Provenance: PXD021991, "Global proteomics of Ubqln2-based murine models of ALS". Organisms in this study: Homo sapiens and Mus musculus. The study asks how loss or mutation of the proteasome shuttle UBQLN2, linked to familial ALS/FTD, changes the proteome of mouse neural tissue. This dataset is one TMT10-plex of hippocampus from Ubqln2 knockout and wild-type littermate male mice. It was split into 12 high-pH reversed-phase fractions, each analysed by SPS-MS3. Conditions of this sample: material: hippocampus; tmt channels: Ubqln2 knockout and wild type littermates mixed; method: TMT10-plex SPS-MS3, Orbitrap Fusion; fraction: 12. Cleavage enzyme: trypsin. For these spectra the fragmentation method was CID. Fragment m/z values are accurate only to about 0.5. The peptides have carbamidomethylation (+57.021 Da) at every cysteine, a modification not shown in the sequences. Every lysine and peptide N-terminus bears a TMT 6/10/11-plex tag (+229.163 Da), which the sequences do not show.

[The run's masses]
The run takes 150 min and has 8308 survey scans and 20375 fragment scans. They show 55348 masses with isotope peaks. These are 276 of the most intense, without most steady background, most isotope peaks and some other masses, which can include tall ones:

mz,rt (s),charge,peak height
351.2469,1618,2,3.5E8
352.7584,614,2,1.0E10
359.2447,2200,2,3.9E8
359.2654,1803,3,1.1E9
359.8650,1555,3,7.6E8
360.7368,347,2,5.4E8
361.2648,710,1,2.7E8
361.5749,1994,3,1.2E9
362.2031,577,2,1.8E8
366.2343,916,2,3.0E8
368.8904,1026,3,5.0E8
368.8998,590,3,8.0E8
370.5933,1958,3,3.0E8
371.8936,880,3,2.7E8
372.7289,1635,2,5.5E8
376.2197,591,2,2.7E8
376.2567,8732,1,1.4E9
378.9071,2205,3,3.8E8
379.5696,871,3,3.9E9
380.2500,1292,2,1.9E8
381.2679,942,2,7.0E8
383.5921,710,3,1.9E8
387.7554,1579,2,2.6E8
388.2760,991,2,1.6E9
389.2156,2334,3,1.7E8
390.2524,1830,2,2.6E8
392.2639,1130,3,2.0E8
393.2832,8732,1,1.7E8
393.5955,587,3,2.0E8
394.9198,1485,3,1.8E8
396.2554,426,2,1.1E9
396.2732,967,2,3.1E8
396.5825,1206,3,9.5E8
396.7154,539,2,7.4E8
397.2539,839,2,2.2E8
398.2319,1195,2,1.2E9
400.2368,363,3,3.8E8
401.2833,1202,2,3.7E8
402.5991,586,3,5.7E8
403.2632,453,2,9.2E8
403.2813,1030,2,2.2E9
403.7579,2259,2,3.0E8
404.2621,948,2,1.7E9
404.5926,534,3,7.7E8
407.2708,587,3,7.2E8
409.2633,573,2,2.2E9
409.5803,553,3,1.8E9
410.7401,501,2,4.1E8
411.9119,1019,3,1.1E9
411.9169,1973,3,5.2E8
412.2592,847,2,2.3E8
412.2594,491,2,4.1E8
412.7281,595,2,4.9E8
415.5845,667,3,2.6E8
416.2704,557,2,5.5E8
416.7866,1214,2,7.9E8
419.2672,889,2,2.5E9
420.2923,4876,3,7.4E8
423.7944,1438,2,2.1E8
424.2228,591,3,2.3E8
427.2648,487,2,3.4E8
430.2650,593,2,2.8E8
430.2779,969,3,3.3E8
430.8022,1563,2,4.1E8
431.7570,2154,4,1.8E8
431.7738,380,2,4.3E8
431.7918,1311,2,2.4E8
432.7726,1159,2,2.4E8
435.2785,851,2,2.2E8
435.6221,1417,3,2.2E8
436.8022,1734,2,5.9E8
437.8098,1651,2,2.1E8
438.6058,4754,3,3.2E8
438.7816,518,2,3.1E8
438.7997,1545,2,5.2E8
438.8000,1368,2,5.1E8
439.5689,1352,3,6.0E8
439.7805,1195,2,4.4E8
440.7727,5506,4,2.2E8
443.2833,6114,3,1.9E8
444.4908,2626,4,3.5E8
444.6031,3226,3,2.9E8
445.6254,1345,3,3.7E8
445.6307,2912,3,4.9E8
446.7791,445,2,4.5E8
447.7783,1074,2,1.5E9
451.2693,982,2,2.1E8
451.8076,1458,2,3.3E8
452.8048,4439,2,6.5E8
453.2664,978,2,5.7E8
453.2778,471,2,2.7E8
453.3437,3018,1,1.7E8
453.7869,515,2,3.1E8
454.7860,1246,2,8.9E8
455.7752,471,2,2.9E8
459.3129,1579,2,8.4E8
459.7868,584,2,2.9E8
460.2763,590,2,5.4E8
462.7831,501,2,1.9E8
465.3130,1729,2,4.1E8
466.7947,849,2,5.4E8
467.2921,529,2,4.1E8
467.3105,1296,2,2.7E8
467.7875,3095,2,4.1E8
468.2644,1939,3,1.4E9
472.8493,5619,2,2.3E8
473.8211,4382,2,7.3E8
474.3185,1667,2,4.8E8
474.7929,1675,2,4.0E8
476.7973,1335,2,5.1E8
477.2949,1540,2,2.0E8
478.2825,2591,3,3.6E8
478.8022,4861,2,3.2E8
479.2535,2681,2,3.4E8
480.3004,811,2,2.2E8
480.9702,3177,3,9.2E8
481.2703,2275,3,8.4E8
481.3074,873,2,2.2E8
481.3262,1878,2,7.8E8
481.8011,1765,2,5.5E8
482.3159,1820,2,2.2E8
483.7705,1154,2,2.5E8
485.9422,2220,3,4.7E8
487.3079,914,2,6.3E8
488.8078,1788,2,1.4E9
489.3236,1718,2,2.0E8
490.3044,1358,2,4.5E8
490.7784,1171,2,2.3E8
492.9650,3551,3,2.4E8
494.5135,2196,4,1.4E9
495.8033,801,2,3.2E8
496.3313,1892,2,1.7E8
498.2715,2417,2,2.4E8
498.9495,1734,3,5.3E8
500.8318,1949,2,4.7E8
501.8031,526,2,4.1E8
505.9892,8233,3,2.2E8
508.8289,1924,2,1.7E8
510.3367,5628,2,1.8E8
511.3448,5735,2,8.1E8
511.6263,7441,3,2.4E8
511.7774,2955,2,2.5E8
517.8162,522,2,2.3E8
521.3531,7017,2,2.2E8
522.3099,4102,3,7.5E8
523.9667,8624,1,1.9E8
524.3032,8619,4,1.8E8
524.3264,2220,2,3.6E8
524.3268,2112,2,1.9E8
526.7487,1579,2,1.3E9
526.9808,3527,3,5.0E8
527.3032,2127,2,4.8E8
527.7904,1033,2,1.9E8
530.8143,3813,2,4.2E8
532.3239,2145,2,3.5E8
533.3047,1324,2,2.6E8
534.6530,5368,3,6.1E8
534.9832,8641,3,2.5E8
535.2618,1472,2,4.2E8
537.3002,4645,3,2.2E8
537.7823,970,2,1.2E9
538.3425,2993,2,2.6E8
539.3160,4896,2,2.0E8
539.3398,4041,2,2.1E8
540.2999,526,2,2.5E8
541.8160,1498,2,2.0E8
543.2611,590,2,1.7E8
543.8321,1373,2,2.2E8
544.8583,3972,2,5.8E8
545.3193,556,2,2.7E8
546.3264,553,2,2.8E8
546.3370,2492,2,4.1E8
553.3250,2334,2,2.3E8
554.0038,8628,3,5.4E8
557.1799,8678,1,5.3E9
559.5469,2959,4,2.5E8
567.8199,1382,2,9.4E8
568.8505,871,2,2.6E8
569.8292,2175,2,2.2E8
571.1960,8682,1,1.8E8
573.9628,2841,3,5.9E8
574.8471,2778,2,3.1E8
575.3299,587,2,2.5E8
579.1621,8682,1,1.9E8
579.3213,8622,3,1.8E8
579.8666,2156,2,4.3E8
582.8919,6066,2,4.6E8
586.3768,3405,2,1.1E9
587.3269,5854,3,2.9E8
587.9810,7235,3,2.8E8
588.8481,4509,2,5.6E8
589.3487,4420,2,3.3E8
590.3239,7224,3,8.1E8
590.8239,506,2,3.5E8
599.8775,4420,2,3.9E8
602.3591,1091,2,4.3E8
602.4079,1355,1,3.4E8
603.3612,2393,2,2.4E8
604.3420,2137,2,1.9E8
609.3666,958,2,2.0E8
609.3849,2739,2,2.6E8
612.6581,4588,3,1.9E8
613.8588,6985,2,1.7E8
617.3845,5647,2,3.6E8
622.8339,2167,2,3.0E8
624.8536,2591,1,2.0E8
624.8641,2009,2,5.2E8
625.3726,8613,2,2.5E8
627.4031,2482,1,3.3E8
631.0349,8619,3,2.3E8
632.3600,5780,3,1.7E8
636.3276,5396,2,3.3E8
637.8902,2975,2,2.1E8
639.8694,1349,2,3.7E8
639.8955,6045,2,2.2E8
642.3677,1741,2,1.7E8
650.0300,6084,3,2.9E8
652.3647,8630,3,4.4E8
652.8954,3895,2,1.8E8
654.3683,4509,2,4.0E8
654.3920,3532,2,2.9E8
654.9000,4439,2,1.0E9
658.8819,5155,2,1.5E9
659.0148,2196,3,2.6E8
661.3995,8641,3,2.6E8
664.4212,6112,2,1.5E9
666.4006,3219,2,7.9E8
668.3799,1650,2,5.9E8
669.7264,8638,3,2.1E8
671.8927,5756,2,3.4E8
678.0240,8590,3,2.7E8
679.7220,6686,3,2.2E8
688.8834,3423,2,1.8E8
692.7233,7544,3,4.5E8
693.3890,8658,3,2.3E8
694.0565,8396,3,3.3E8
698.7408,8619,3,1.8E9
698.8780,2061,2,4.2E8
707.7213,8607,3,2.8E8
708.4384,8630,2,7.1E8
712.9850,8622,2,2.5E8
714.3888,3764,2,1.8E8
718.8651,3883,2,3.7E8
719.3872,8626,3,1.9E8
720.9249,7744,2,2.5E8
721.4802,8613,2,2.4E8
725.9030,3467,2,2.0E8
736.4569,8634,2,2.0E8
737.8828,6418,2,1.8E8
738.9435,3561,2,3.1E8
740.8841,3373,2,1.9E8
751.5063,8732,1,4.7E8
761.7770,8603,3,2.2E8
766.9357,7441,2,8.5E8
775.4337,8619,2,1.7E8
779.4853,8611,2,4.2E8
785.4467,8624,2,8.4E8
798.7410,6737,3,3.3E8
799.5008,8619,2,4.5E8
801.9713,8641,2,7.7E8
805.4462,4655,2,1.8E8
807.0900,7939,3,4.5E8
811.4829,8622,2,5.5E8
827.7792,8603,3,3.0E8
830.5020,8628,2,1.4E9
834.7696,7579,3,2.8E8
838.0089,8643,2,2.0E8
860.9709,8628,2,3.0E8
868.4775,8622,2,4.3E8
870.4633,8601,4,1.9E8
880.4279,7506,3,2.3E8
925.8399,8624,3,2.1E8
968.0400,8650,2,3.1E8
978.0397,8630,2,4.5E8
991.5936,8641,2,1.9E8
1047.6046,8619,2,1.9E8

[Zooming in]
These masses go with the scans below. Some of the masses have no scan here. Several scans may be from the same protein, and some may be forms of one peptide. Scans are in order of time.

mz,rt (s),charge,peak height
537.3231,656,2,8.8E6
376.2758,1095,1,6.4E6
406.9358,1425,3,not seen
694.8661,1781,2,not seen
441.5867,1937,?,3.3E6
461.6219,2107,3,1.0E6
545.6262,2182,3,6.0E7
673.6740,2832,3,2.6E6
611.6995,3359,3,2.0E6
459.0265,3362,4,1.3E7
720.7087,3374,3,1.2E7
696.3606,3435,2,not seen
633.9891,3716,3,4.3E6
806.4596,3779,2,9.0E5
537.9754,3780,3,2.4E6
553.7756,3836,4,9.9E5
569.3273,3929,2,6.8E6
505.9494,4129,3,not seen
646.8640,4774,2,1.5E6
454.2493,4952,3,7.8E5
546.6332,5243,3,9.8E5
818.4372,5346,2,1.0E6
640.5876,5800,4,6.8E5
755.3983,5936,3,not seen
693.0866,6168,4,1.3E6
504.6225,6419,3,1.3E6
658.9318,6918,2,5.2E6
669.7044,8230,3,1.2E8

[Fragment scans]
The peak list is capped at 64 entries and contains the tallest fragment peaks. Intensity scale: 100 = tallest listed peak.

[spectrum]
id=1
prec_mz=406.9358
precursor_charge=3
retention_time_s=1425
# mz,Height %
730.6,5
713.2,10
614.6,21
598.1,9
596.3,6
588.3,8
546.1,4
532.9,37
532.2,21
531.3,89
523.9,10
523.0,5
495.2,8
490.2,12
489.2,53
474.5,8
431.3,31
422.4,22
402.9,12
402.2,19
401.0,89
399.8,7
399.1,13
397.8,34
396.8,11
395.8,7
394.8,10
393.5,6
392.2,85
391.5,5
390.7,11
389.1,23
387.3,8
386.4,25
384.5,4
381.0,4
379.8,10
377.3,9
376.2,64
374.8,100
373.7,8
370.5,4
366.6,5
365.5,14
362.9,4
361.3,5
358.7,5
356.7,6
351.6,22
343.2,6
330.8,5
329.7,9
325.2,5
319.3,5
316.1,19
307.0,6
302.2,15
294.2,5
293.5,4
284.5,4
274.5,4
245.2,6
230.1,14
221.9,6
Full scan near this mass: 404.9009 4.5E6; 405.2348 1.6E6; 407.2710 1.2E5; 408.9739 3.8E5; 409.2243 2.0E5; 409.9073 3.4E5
Ions assigned: parent-H2O 3+ (401.0), y1 (376.2), y2 (489.2), b1 (386.4), y5 2+ (389.1), b6 2+ (422.4), b4 2+ (316.1), y2 13C (490.2), y1 13C (377.3), y3 (588.3), b1 13C (387.3)
Rank 1: RGSTVLK - fairly high, 90%
Protein: Centrosomal protein 43 (Cep43, Q66JX5)

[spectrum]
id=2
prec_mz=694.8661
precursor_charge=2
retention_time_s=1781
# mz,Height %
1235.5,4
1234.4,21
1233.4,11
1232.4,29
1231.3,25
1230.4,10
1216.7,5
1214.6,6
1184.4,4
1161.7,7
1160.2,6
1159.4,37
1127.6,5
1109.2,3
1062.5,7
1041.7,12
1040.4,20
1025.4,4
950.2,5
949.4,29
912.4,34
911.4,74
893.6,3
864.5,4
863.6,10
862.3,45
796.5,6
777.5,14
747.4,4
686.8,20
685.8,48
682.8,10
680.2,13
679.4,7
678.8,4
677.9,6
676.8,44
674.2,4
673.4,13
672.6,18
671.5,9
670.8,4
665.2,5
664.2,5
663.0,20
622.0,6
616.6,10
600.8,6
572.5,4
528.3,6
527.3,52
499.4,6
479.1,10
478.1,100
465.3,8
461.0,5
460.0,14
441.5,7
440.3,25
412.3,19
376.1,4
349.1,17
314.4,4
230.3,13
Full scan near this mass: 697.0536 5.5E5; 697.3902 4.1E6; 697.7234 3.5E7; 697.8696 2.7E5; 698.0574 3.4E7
Ions assigned: y4 (478.1), b7 (911.4), b3 (527.3), parent-H2O 2+ (685.8), y8 (862.3), b7 13C (912.4), y9 (949.4), b2 (440.3), b8 (1040.4), a2 (412.3), y3 (349.1), y4 13C (479.1), y10 (1062.5), b2 13C (441.5), b10 (1214.6), a3 (499.4), b3 13C (528.3), b6 (796.5), b9 (1127.6)
Rank 1: PLSPTADESSR - high, 99%
Protein: Protein piccolo (Pclo, Q9QYX7)

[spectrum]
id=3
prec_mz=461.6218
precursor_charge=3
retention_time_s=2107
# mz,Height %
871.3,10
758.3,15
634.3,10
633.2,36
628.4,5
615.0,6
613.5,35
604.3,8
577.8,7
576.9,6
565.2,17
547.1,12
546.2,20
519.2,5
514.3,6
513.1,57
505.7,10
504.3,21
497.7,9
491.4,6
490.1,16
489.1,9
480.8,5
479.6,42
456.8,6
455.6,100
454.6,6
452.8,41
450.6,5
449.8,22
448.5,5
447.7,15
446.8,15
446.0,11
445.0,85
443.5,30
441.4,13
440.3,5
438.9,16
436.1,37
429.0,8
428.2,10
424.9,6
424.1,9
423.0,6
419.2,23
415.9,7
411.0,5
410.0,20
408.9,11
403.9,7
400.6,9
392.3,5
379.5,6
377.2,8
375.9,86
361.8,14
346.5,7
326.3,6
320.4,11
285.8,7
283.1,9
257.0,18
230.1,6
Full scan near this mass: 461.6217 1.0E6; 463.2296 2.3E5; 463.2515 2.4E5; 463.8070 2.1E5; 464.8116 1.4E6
Ions assigned: parent-H2O 3+ (455.6), b5 2+ (375.9), y4 (633.2), b6 2+ (419.2), b8 2+ (504.3), y3 (546.2), b3 (565.2), b7 2+ (447.7), y4 13C (634.3), b2 (428.2), y2 (489.1), b3 2+ (283.1)
Rank 1: VVHGQSGLK - fairly high, 90%
Protein: DDB1- and CUL4-associated factor 5 (Dcaf5, Q80T85)

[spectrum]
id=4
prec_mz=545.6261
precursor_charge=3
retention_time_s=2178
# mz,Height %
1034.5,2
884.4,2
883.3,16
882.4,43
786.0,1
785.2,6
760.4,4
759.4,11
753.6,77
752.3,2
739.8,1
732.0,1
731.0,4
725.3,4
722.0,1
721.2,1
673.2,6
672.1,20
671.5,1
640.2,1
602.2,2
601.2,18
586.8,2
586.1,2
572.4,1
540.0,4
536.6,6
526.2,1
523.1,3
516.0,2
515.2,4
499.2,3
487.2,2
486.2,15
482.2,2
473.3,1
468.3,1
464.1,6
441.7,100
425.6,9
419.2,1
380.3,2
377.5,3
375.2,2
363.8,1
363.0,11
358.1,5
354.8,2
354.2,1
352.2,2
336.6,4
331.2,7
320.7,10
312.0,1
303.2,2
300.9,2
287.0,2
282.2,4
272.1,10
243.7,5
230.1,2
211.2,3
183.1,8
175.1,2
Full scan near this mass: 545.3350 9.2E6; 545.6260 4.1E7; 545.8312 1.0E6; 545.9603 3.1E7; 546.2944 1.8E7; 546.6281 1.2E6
Ions assigned: y7 2+ (441.7), y7 (882.4), y5 (672.1), y4 (601.2), y7 13C (883.3), b2 (486.2), b3 2+ (272.1), b4 2+ (320.7), b6 2+ (425.6), y6 (785.2), y3 (464.1), y5 13C (673.2), b1 (358.1), a3 (515.2), a5 (725.3), b11 2+ (731.0), y5 2+ (336.6), y4 13C (602.2), y2-NH3 (287.0), b2 13C (487.2), b8 (1034.5), y6 13C (786.0)
Rank 1: QQGPIPIAHCER - high, 99%
Protein: Protein shisa-6 (Shisa6, Q3UH99)

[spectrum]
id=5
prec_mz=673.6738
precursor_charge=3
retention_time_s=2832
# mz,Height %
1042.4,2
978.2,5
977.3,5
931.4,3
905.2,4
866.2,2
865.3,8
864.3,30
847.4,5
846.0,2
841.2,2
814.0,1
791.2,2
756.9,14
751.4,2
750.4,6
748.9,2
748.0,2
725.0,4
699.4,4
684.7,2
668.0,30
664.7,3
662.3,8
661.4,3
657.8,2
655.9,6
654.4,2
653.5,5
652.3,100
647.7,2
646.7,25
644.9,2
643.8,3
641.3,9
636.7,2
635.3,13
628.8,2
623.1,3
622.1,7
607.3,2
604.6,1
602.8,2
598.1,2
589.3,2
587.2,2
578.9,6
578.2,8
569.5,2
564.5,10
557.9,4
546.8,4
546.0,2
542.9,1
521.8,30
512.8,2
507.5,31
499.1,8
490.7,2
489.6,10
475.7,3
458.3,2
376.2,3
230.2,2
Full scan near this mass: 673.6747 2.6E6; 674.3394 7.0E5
Ions assigned: y2 (507.5), y5 (864.3), b7 2+ (521.8), b11 2+ (756.9), b9 2+ (635.3), y6 2+ (489.6), y12 3+ (564.5), y5 13C (865.3), b8 2+ (578.2), y3 (622.1), y4 (750.4), y6 (977.3), y5-NH3 (847.4), b6 (905.2), y7 2+ (557.9), b10 2+ (699.4), y3 13C (623.1), y1 (376.2), b3 (587.2), b7 (1042.4), y4 13C (751.4)
Rank 1: VEEGM[Oxidation]NHINQDMK - high, 99%
Protein: a variant or close relative of Synaptosomal-associated protein 25 (Snap25, P60879)

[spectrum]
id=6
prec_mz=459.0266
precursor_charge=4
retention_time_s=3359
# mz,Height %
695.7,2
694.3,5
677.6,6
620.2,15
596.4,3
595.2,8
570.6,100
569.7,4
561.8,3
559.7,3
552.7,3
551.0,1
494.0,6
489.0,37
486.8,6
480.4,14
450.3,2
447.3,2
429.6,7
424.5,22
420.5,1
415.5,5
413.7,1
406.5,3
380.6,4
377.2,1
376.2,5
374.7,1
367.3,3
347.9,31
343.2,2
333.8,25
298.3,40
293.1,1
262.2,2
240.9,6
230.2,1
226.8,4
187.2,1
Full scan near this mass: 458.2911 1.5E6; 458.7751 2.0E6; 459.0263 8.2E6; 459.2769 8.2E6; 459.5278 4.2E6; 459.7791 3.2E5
Ions assigned: y5 2+ (570.6), b3 2+ (298.3), y4 2+ (489.0), b4 2+ (347.9), y3 2+ (424.5), y6 2+ (620.2), b3 (595.2), b6 2+ (494.0), y7 2+ (677.6), b4 (694.3), y1 (376.2), y2 2+ (367.3), b1 (343.2), y1 13C (377.2)
Rank 1: LHDVYENKK - high, 99%
Protein: Serine/threonine-protein kinase BRSK1 (Brsk1, Q5RJI5) (or a close relative)

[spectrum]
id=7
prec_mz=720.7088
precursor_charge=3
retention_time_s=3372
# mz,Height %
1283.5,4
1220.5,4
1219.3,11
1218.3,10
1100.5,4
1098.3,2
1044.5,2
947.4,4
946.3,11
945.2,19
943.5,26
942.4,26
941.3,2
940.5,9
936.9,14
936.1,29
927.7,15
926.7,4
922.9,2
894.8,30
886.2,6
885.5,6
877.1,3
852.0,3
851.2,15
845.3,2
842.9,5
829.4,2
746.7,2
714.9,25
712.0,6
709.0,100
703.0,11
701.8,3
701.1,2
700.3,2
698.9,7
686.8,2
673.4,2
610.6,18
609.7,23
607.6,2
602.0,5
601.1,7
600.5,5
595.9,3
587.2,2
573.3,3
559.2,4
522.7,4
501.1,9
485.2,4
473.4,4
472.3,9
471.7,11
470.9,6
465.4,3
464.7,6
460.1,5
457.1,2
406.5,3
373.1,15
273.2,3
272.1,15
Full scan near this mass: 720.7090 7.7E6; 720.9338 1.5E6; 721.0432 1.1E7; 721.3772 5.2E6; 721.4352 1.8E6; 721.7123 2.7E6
Ions assigned: b17 2+ (894.8), b18-H2O 2+ (936.1), y9 (942.4), parent-H2O 3+ (714.9), b11 2+ (609.7), b18 2+ (945.2), y2 (272.1), b16 2+ (851.2), y3 (373.1), y9 2+ (471.7), y4 (460.1), b10 2+ (559.2), b3 (485.2), y11 (1100.5), y5 (573.3), b13 2+ (686.8), y12 2+ (607.6), a3 (457.1), y8 (845.3)
Rank 1: SPASTSSVNGTPGSQLSTPR - high, 99%
Protein: Serine/threonine-protein kinase DCLK1 (Dclk1, Q9JLM8)

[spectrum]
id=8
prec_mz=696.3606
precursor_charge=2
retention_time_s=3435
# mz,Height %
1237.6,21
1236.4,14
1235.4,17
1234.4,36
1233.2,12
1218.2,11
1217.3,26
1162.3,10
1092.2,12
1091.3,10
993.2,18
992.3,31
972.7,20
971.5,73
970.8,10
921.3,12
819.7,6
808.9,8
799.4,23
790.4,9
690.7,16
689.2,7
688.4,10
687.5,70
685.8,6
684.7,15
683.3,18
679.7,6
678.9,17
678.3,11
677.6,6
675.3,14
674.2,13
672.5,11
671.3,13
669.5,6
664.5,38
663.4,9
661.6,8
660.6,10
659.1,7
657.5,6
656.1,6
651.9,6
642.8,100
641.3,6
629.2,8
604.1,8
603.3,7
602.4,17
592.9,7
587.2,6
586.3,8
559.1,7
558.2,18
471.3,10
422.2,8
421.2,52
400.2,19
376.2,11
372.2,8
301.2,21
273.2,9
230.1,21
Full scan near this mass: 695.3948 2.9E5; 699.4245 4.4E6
Ions assigned: b8 (971.5), parent-H2O 2+ (687.5), y3 (421.2), y9 (992.3), b6 (799.4), b1 (301.2), b2 (400.2), b4 (558.2), y9 13C (993.2), b5 (671.3), y8 (921.3), y10 (1091.3), b3 (471.3), a1 (273.2), a2 (372.2), y3 13C (422.2), b4 13C (559.1)
Rank 1: AVASLQGDMDR - high, 99%
Protein: Zinc finger MYND domain-containing protein 11 (Zmynd11, Q8R5C8)

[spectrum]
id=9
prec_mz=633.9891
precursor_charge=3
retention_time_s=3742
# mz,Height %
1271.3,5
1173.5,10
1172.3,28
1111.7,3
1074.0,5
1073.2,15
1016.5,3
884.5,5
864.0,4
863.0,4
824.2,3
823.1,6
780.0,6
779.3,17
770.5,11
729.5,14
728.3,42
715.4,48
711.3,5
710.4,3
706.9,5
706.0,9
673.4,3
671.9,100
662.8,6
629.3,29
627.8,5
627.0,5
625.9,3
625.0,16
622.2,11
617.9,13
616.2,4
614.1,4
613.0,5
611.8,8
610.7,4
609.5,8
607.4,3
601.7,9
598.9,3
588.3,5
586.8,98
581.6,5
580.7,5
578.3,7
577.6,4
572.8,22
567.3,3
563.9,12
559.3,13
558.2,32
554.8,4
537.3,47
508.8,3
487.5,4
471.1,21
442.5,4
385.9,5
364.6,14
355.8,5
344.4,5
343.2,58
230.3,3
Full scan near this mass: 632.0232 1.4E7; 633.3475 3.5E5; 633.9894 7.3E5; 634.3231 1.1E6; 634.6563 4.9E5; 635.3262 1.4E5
Ions assigned: b11 2+ (671.9), b9 2+ (586.8), y3 (343.2), b12 2+ (715.4), b8 2+ (537.3), y7 (728.3), y5 (558.2), y6 (629.3), b9 (1172.3), y4 (471.1), b13 2+ (779.3), b8 (1073.2), y7 13C (729.5), y7 2+ (364.6), y5 13C (559.3), b13-H2O 2+ (770.5), y12 2+ (622.2), b9 13C (1173.5), b11-H2O 2+ (662.8), y9 (884.5), b10 (1271.3), y7-NH3 (711.3), b8 13C (1074.0), y7-H2O (710.4), b7 (1016.5)
Rank 1: AWGNN[Deamidated]QDGVVASQPAR - low, 45%; alternatively AWGNNQ[Deamidated]DGVVASQPAR - very low, 25%; alternatively AWGN[Deamidated]NQDGVVASQPAR - very low, 25%
Protein: Synaptosomal-associated protein 25 (Snap25, P60879)

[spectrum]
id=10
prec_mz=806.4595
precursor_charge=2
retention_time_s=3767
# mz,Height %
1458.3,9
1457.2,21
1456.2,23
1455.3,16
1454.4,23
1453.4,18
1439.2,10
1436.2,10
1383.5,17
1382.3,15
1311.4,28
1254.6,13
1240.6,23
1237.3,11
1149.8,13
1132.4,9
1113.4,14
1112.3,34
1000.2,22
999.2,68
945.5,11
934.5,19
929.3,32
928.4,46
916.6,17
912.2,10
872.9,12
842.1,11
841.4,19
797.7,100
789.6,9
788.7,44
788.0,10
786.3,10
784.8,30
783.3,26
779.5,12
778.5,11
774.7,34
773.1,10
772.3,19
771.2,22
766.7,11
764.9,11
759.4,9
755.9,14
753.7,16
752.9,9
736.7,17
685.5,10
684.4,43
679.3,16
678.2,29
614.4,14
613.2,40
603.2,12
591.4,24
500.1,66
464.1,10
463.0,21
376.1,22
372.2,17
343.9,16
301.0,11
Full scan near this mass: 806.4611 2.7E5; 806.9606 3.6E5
Ions assigned: parent-H2O 2+ (797.7), y7 (999.2), b3 (500.1), y6 (928.4), b5 (684.4), b4 (613.2), y8 (1112.3), y6 13C (929.3), y4 (678.2), y10 (1311.4), y3 (591.4), y9 (1240.6), y1 (376.1), y7 13C (1000.2), b6 (771.2), y2 (463.0), b7 (934.5), y5 (841.4), b2 (372.2), a2 (343.9), y4 13C (679.3), y8 13C (1113.4), b1 (301.0), b5 13C (685.5), b9-NH3 (1132.4)
Rank 1: AAQLASYSQSK - high, 99%
Protein: Mitochondrial 2-oxoglutarate/malate carrier protein (Slc25a11, Q9CR62)

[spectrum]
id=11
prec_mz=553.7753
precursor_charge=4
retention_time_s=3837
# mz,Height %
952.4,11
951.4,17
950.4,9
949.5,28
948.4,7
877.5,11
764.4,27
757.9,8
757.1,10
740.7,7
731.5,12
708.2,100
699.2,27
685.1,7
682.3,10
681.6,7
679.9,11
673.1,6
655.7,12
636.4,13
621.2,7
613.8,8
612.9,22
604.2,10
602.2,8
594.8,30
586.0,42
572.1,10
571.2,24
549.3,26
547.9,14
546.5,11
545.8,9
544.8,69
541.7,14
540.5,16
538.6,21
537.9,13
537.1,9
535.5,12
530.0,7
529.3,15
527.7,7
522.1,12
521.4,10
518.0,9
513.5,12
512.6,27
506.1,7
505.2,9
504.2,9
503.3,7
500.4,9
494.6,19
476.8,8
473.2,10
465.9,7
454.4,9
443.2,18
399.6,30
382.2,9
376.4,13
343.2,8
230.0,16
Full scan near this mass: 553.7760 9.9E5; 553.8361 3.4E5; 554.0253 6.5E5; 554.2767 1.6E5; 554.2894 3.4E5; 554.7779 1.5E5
Ions assigned: b11 2+ (708.2), b9-H2O 2+ (586.0), b9 2+ (594.8), y6 2+ (399.6), b5 (764.4), y5 (699.2), y8 2+ or y13 3+ (512.6), parent-H2O 4+ (549.3), y4 (571.2), y10 2+ (612.9), b7 2+ (494.6), y3 (443.2), y4 13C (572.1), y5-NH3 (682.3), b2 (473.2), b3-H2O (602.2), y11 2+ (681.6)
Rank 1: DQFGSSHSLPEVQQHMR - high, 99%
Protein: Protein piccolo (Pclo, Q9QYX7)

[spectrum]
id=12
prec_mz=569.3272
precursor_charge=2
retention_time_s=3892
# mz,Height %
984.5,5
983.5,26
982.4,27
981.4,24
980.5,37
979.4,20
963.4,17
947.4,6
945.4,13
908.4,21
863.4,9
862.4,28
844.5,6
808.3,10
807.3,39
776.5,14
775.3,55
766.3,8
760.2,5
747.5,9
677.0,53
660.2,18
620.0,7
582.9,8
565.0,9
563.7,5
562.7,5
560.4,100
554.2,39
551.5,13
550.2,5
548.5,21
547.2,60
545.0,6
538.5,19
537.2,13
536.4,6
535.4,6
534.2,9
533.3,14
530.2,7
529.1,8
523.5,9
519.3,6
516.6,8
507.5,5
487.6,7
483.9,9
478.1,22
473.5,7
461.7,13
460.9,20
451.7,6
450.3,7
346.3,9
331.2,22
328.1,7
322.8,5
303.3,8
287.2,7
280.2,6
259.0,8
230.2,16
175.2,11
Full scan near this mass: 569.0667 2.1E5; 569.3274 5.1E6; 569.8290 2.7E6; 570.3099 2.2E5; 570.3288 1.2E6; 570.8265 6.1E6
Ions assigned: parent-H2O 2+ (560.4), b3-H2O (547.2), b5 (775.3), y7 (807.3), b6 (862.4), b1 (331.2), b2 (478.1), y6 (660.2), b7 (963.4), b5 13C (776.5), b7-H2O (945.4), a3 (537.2), y1 (175.2), y7 13C (808.3), b6 13C (863.4), y2-NH3 (259.0), a2 (450.3), y5 2+ (287.2), b6-H2O (844.5)
Rank 1: TFSPLSTR - high, 98%
Protein: Neuropilin-1 (Nrp1, P97333)

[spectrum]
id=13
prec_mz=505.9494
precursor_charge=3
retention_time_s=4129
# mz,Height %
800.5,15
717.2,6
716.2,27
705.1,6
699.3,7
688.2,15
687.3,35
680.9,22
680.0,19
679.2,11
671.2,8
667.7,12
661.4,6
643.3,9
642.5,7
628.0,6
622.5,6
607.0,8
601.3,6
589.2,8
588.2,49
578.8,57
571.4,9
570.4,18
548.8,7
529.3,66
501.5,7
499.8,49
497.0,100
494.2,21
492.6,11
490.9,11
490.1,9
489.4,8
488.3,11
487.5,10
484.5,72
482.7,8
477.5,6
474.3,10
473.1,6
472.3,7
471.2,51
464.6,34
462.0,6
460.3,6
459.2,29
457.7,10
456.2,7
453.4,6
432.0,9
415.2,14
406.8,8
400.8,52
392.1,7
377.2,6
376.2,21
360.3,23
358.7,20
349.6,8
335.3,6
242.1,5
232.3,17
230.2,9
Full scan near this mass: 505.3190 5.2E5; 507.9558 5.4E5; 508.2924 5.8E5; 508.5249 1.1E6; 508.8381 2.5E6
Ions assigned: b7 2+ (529.3), b8 2+ (578.8), b5 2+ (400.8), parent-H2O 3+ (499.8), y5 (588.2), b4 (687.3), b6 2+ (464.6), y4 (459.2), y6 (716.2), y3 (360.3), y6 2+ (358.7), y2 (232.3), b5 (800.5), b4 13C (688.2), y7 2+ (415.2), b9 2+ (643.3), y4 2+ (230.2), b10 2+ (671.2), y5 13C (589.2), y4 13C (460.3), y6 13C (717.2)
Rank 1: LESQLQEVQGR - high, 99%
Protein: Myosin-14 (Myh14, Q6URW6)

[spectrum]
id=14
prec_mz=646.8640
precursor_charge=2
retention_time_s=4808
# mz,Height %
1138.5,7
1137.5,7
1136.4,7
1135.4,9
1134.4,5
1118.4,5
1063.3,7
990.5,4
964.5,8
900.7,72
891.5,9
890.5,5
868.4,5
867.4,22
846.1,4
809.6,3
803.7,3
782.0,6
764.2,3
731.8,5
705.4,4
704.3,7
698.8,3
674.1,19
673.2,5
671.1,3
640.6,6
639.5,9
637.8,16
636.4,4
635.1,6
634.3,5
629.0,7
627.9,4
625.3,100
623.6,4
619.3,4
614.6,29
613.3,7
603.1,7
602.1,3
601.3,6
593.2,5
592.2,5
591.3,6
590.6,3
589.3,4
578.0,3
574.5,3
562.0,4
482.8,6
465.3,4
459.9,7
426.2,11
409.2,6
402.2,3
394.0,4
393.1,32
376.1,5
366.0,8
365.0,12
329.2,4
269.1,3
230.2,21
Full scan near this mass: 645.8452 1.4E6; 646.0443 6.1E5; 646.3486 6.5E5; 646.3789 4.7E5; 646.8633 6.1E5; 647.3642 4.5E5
Ions assigned: y8 (900.7), b1 (393.1), b5 (867.4), parent-H2O 2+ (637.8), a1 (365.0), y4 (426.2), b6 (964.5), b4 (704.3), y4-NH3 (409.2), b3 (591.3), b5 13C (868.4), y5 (589.3), b4 13C (705.4), b1 13C (394.0), y3 (329.2)
Rank 1: YPTLYPPGR - high, 99%
Protein: Diacylglycerol lipase-beta (Daglb, Q91WC9)

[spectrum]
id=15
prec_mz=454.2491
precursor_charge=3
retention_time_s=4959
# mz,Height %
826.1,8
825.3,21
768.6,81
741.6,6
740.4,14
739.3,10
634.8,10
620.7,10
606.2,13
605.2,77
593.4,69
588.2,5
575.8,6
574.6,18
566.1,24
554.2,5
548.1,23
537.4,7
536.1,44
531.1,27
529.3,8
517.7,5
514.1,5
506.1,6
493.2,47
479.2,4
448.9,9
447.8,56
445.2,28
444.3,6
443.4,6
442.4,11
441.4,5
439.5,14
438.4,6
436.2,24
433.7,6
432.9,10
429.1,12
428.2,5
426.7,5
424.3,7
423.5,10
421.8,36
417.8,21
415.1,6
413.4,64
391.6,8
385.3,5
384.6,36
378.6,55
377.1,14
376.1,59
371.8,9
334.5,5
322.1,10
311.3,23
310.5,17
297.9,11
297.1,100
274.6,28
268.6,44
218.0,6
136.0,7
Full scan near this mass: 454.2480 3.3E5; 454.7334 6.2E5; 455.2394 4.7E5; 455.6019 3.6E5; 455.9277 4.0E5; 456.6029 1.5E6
Ions assigned: y3 2+ (297.1), b3 (605.2), y3 (593.4), b5 2+ (413.4), y1 (376.1), y4 2+ (378.6), b6 2+ or y6 2+ (493.2), y2 2+ (268.6), y2 (536.1), b4 2+ (384.6), b5 (825.3), b3 13C (606.2), b5 13C (826.1), immonium Y (136.0), b2 (506.1), y5 2+ (428.2)
Rank 1: FEVYGCK - high, 99%
Protein: Neuropilin-1 (Nrp1, P97333)

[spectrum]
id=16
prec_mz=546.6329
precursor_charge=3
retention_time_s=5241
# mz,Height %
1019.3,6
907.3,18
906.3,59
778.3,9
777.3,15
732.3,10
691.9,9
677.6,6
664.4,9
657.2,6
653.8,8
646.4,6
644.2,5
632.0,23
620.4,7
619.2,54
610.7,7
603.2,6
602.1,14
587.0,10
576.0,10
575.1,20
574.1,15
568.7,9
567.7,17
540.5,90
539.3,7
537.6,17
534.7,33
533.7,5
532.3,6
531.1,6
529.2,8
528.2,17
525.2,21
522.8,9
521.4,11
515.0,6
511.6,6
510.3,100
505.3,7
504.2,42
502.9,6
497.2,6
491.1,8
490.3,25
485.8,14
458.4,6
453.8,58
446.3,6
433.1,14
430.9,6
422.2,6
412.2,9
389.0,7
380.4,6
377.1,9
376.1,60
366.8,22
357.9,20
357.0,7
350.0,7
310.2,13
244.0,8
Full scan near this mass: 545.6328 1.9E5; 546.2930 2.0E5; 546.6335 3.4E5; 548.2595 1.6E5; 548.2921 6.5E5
Ions assigned: b7 2+ (510.3), parent-H2O 3+ (540.5), y1 (376.1), b6 (906.3), b6 2+ (453.8), y3 (619.2), y2 (504.2), b9 2+ (632.0), y4 2+ (366.8), b6 13C (907.3), b8 2+ (567.7), b5 (777.3), y3 2+ (310.2), y4 (732.3), y1 13C (377.1), b5 13C (778.3), b5 2+ (389.0), y2 13C (505.3), y3 13C (620.4), y5-H2O 2+ (422.2), y7 2+ (531.1), b7 (1019.3)
Rank 1: SMESIEIDQK - high, 99%
Protein: Dual specificity mitogen-activated protein kinase kinase 7 (Map2k7, Q8CE90)

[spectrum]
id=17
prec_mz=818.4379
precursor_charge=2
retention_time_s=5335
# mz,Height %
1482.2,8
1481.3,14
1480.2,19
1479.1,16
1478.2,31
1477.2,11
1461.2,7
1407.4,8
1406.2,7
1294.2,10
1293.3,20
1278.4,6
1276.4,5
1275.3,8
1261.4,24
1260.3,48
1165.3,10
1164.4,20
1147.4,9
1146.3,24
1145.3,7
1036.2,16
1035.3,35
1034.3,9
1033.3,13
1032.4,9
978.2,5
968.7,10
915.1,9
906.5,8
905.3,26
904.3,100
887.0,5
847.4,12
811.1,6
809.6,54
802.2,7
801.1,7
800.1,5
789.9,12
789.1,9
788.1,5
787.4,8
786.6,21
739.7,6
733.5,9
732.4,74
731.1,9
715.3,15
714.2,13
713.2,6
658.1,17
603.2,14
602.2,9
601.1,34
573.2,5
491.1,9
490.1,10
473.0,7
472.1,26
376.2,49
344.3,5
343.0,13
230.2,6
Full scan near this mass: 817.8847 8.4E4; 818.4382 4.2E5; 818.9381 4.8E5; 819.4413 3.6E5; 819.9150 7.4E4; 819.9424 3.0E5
Ions assigned: b6 (904.3), y4 (732.4), parent-H2O 2+ (809.6), y1 (376.2), b9 (1260.3), y7 (1035.3), b3 (601.1), b6 13C (905.3), b2 (472.1), y8-H2O (1146.3), b9 13C (1261.4), y9 (1293.3), y8 (1164.4), b4 (658.1), y7 13C (1036.2), y4-NH3 (715.3), b1 (343.0), y4-H2O (714.2), y5 (847.4), y9 13C (1294.2), y8 13C (1165.3), b5 (789.1), b7 (1032.4), y4 13C (733.5), y8-H2O 13C (1147.4), b3 13C (602.2), y9-H2O (1275.3), b8 (1145.3), y6 (978.2), a3 (573.2)
Rank 1: IEEGMDQIN[Deamidated]K - medium, 65%; alternatively IEEGMDQ[Deamidated]INK - very low, 35%
Protein: Synaptosomal-associated protein 25 (Snap25, P60879) (or a close relative)

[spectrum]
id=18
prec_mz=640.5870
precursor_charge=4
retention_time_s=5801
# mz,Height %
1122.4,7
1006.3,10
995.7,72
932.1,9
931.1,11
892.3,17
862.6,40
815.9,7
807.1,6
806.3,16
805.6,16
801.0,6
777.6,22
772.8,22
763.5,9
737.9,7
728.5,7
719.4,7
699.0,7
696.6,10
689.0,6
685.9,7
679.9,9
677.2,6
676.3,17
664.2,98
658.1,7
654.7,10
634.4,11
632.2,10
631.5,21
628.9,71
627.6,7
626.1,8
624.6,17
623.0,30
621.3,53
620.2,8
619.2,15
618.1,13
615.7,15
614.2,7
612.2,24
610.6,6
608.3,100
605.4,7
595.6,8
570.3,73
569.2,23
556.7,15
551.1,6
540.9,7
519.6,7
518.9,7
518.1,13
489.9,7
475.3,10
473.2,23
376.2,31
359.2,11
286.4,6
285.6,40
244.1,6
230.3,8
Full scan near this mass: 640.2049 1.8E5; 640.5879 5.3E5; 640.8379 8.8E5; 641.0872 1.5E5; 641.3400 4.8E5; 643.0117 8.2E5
Ions assigned: b15 3+ (664.2), y3 (570.3), b15 2+ (995.7), y14 3+ (628.9), b14 3+ (621.3), y3 2+ (285.6), b13 2+ (862.6), y1 (376.2), y2 (473.2), y11 2+ (777.6), b4 (676.3), b6 (892.3), b12 2+ (806.3), y12 3+ (556.7), y1-NH3 (359.2), b14 2+ (931.1), b7 (1006.3), y6 2+ (475.3), b4 13C (677.2)
Rank 1: MLSDSENPQHLELHEPPK - high, 99%
Protein: Protein piccolo (Pclo, Q9QYX7)

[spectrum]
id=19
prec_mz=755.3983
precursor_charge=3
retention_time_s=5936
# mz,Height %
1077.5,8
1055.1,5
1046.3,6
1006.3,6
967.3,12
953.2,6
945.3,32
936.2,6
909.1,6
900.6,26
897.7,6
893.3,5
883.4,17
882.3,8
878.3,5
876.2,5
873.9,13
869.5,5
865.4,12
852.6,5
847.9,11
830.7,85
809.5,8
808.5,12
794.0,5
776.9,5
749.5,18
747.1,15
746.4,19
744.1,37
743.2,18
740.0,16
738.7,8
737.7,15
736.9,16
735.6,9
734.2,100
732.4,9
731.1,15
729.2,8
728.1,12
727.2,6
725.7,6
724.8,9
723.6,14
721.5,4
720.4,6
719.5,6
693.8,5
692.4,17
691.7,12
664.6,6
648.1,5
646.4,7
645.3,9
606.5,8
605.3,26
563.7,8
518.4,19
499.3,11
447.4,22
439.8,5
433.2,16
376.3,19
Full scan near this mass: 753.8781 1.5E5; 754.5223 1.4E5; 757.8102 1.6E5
Ions assigned: b14 2+ (830.7), b17 2+ (945.3), y4 (605.3), b16-H2O 2+ (900.6), y2 (447.4), y3 (518.4), y1 (376.3), b13-H2O 2+ (740.0), b15 2+ (873.9), b6 (808.5), b5 (645.3), y4 13C (606.5), b6 13C (809.5)
Rank 1: SASGIYGNFGQANYSAAK - high, 99%
Protein: Peroxisomal multifunctional enzyme type 2 (Hsd17b4, P51660)

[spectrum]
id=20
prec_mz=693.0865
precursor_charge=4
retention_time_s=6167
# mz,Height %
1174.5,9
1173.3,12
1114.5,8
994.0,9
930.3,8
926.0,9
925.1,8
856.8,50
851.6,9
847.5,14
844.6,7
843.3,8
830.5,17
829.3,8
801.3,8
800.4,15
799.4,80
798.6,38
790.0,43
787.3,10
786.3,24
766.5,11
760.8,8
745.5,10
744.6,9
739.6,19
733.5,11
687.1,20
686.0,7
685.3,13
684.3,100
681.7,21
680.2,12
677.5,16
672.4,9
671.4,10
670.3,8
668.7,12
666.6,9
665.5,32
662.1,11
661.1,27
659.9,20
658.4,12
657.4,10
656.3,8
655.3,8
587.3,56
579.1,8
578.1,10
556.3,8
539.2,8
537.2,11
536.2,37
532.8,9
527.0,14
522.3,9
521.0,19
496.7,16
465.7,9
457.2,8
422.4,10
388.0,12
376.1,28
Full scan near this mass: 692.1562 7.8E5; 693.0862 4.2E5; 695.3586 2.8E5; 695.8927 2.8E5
Ions assigned: b11 2+ (684.3), b9 2+ (587.3), y12 2+ (856.8), y11-H2O 2+ (790.0), y11 2+ (798.6), y2 (536.2), y3 (665.5), y1 (376.1), b5 (786.3), b4 (687.1), b9 (1173.3), y2 13C (537.2), b5 13C (787.3), b9 13C (1174.5), y3 13C (666.6), b6 (843.3), b4-NH3 (670.3), b7 (930.3)
Rank 1: TELNVGSQDPPNFNTCTECK - high, 99%
Protein: Protein piccolo (Pclo, Q9QYX7)

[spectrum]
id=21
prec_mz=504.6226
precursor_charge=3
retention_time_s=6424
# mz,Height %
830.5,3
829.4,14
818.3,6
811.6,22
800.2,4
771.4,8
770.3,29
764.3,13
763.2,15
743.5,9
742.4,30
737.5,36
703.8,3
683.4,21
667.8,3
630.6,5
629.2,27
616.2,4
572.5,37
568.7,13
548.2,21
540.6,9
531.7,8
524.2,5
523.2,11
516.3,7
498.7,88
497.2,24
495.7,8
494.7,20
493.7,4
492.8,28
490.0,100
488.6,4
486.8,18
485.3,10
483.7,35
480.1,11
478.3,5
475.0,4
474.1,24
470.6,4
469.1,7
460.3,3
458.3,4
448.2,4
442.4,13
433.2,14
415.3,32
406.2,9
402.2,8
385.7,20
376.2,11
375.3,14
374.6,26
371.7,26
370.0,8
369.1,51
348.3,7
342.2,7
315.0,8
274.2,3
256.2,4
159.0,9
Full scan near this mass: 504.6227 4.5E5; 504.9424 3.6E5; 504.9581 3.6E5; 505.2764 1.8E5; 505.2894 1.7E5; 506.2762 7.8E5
Ions assigned: y3 (369.1), b8 2+ (572.5), b6 2+ (415.3), b5 (742.4), y6 (770.3), b4 (629.2), b5 2+ (371.7), y4 (497.2), y5 (683.4), y6 2+ (385.7), b6 (829.4), y7 2+ (442.4), y10-H2O 2+ (568.7), y4-NH3 (480.1), b5 13C (743.5), b6-H2O 2+ (406.2), immonium W (159.0), y3 13C (370.0), y6 13C (771.4), b3 (516.3), y5 2+ (342.2), b6 13C (830.5)
Rank 1: QSALISWQPPR - high, 99%
Protein: Tenascin-R (Tnr, Q8BYI9)

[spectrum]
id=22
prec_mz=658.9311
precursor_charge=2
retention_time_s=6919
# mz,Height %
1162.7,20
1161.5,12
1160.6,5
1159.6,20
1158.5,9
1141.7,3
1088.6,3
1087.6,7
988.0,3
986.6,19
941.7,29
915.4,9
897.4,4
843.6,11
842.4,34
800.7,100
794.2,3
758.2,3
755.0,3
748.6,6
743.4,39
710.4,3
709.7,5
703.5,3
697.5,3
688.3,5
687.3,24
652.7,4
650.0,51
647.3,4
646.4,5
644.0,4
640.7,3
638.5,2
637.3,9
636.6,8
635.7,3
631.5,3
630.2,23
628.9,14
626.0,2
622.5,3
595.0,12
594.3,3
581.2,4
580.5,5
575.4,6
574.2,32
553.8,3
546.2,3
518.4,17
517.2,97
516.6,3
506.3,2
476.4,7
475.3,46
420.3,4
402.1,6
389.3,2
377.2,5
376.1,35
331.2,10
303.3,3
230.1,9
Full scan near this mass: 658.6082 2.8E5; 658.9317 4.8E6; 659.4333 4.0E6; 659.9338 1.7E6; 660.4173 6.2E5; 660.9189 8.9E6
Ions assigned: y5 (800.7), b3 (517.2), parent-H2O 2+ (650.0), y2 (475.3), b5 (743.4), y1 (376.1), b6 (842.4), y3 (574.2), b7 (941.7), y4 (687.3), b4 (630.2), y7 (986.6), b6 13C (843.6), b1 (331.2), y6 (915.4), y2 13C (476.4), b2 (402.1), y3 13C (575.4), y4 13C (688.3), y1 13C (377.2), y6-H2O (897.4)
Rank 1: TADLLVVK - high, 99%
Protein: Sodium-dependent noradrenaline transporter (Slc6a2, O55192)

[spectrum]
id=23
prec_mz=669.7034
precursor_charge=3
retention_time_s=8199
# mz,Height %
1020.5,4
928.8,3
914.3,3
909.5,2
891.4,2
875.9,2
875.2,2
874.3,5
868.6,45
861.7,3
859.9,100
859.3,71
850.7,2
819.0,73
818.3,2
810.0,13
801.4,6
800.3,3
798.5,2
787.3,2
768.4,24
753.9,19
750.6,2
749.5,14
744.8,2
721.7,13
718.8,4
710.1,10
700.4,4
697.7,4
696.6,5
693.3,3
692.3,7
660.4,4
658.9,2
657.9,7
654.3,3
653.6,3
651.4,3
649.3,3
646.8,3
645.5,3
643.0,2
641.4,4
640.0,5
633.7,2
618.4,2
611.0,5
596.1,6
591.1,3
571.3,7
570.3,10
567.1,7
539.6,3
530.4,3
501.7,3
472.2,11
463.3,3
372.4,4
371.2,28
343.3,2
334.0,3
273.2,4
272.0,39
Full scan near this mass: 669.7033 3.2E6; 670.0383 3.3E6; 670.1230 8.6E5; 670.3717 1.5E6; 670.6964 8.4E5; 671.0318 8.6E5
Ions assigned: b15-H2O 2+ (859.9), b14 2+ (819.0), b15 2+ (868.6), y2 (272.0), y3 (371.2), b13 2+ (768.4), b14-H2O 2+ (810.0), y4 (472.2), b12-H2O 2+ (710.1), b4 (692.3), y8 (874.3), y3 13C (372.4), b12 2+ (718.8), b8 (1020.5), b11 2+ (654.3), b4 13C (693.3), b1 (343.3), y8 13C (875.2)
Rank 1: ITFTPSSGISSEVTVPR - fairly high, 90%
Protein: Tenascin-R (Tnr, Q8BYI9)

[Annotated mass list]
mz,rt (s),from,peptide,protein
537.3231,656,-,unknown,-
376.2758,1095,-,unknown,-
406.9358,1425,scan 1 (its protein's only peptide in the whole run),RGSTVLK,Cep43 (rests on one peptide)
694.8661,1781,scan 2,PLSPTADESSR,Pclo
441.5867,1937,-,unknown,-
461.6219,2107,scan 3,VVHGQSGLK,Dcaf5
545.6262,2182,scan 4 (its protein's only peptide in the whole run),QQGPIPIAHCER,Shisa6 (rests on one peptide)
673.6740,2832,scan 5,VEEGM[Oxidation]NHINQDMK,a variant or close relative of Snap25
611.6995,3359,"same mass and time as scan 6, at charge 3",LHDVYENKK,Brsk1 (or a close relative)
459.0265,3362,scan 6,LHDVYENKK,Brsk1 (or a close relative)
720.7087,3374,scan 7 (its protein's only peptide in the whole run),SPASTSSVNGTPGSQLSTPR,Dclk1 (rests on one peptide)
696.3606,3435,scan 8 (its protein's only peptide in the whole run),AVASLQGDMDR,Zmynd11 (rests on one peptide)
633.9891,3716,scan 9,AWGNN[Deamidated]QDGVVASQPAR (site uncertain),Snap25
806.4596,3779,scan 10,AAQLASYSQSK,Slc25a11
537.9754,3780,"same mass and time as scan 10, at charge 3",AAQLASYSQSK,Slc25a11
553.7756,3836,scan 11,DQFGSSHSLPEVQQHMR,Pclo
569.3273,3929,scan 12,TFSPLSTR,Nrp1
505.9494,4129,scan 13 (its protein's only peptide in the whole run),LESQLQEVQGR,Myh14 (rests on one peptide)
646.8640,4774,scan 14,YPTLYPPGR,Daglb
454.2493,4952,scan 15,FEVYGCK,Nrp1
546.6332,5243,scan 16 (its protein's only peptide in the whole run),SMESIEIDQK,Map2k7 (rests on one peptide)
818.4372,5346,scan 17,IEEGMDQIN[Deamidated]K (site uncertain),Snap25 (or a close relative)
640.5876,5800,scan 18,MLSDSENPQHLELHEPPK,Pclo
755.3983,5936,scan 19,SASGIYGNFGQANYSAAK,Hsd17b4
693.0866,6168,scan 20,TELNVGSQDPPNFNTCTECK,Pclo
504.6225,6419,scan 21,QSALISWQPPR,Tnr
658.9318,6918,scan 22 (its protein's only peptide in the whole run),TADLLVVK,Slc6a2 (rests on one peptide)
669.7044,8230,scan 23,ITFTPSSGISSEVTVPR,Tnr

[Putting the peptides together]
- Scans 2, 11, 18 and 20: 4 peptides of Protein piccolo (Pclo, Q9QYX7). These scans cover residues 1002-1021, 3614-3624, 4318-4334 and 4520-4537 of its 5068 residues.
- Scans 5, 9 and 17: 3 peptides of Synaptosomal-associated protein 25 (Snap25, P60879) or of its close relatives.
- Scans 12 and 15: 2 peptides of Neuropilin-1 (Nrp1, P97333). These scans cover residues 419-425 and 553-560 of its 923 residues.
- Scans 21 and 23: 2 peptides of Tenascin-R (Tnr, Q8BYI9). These scans cover residues 718-734 and 1055-1065 of its 1358 residues.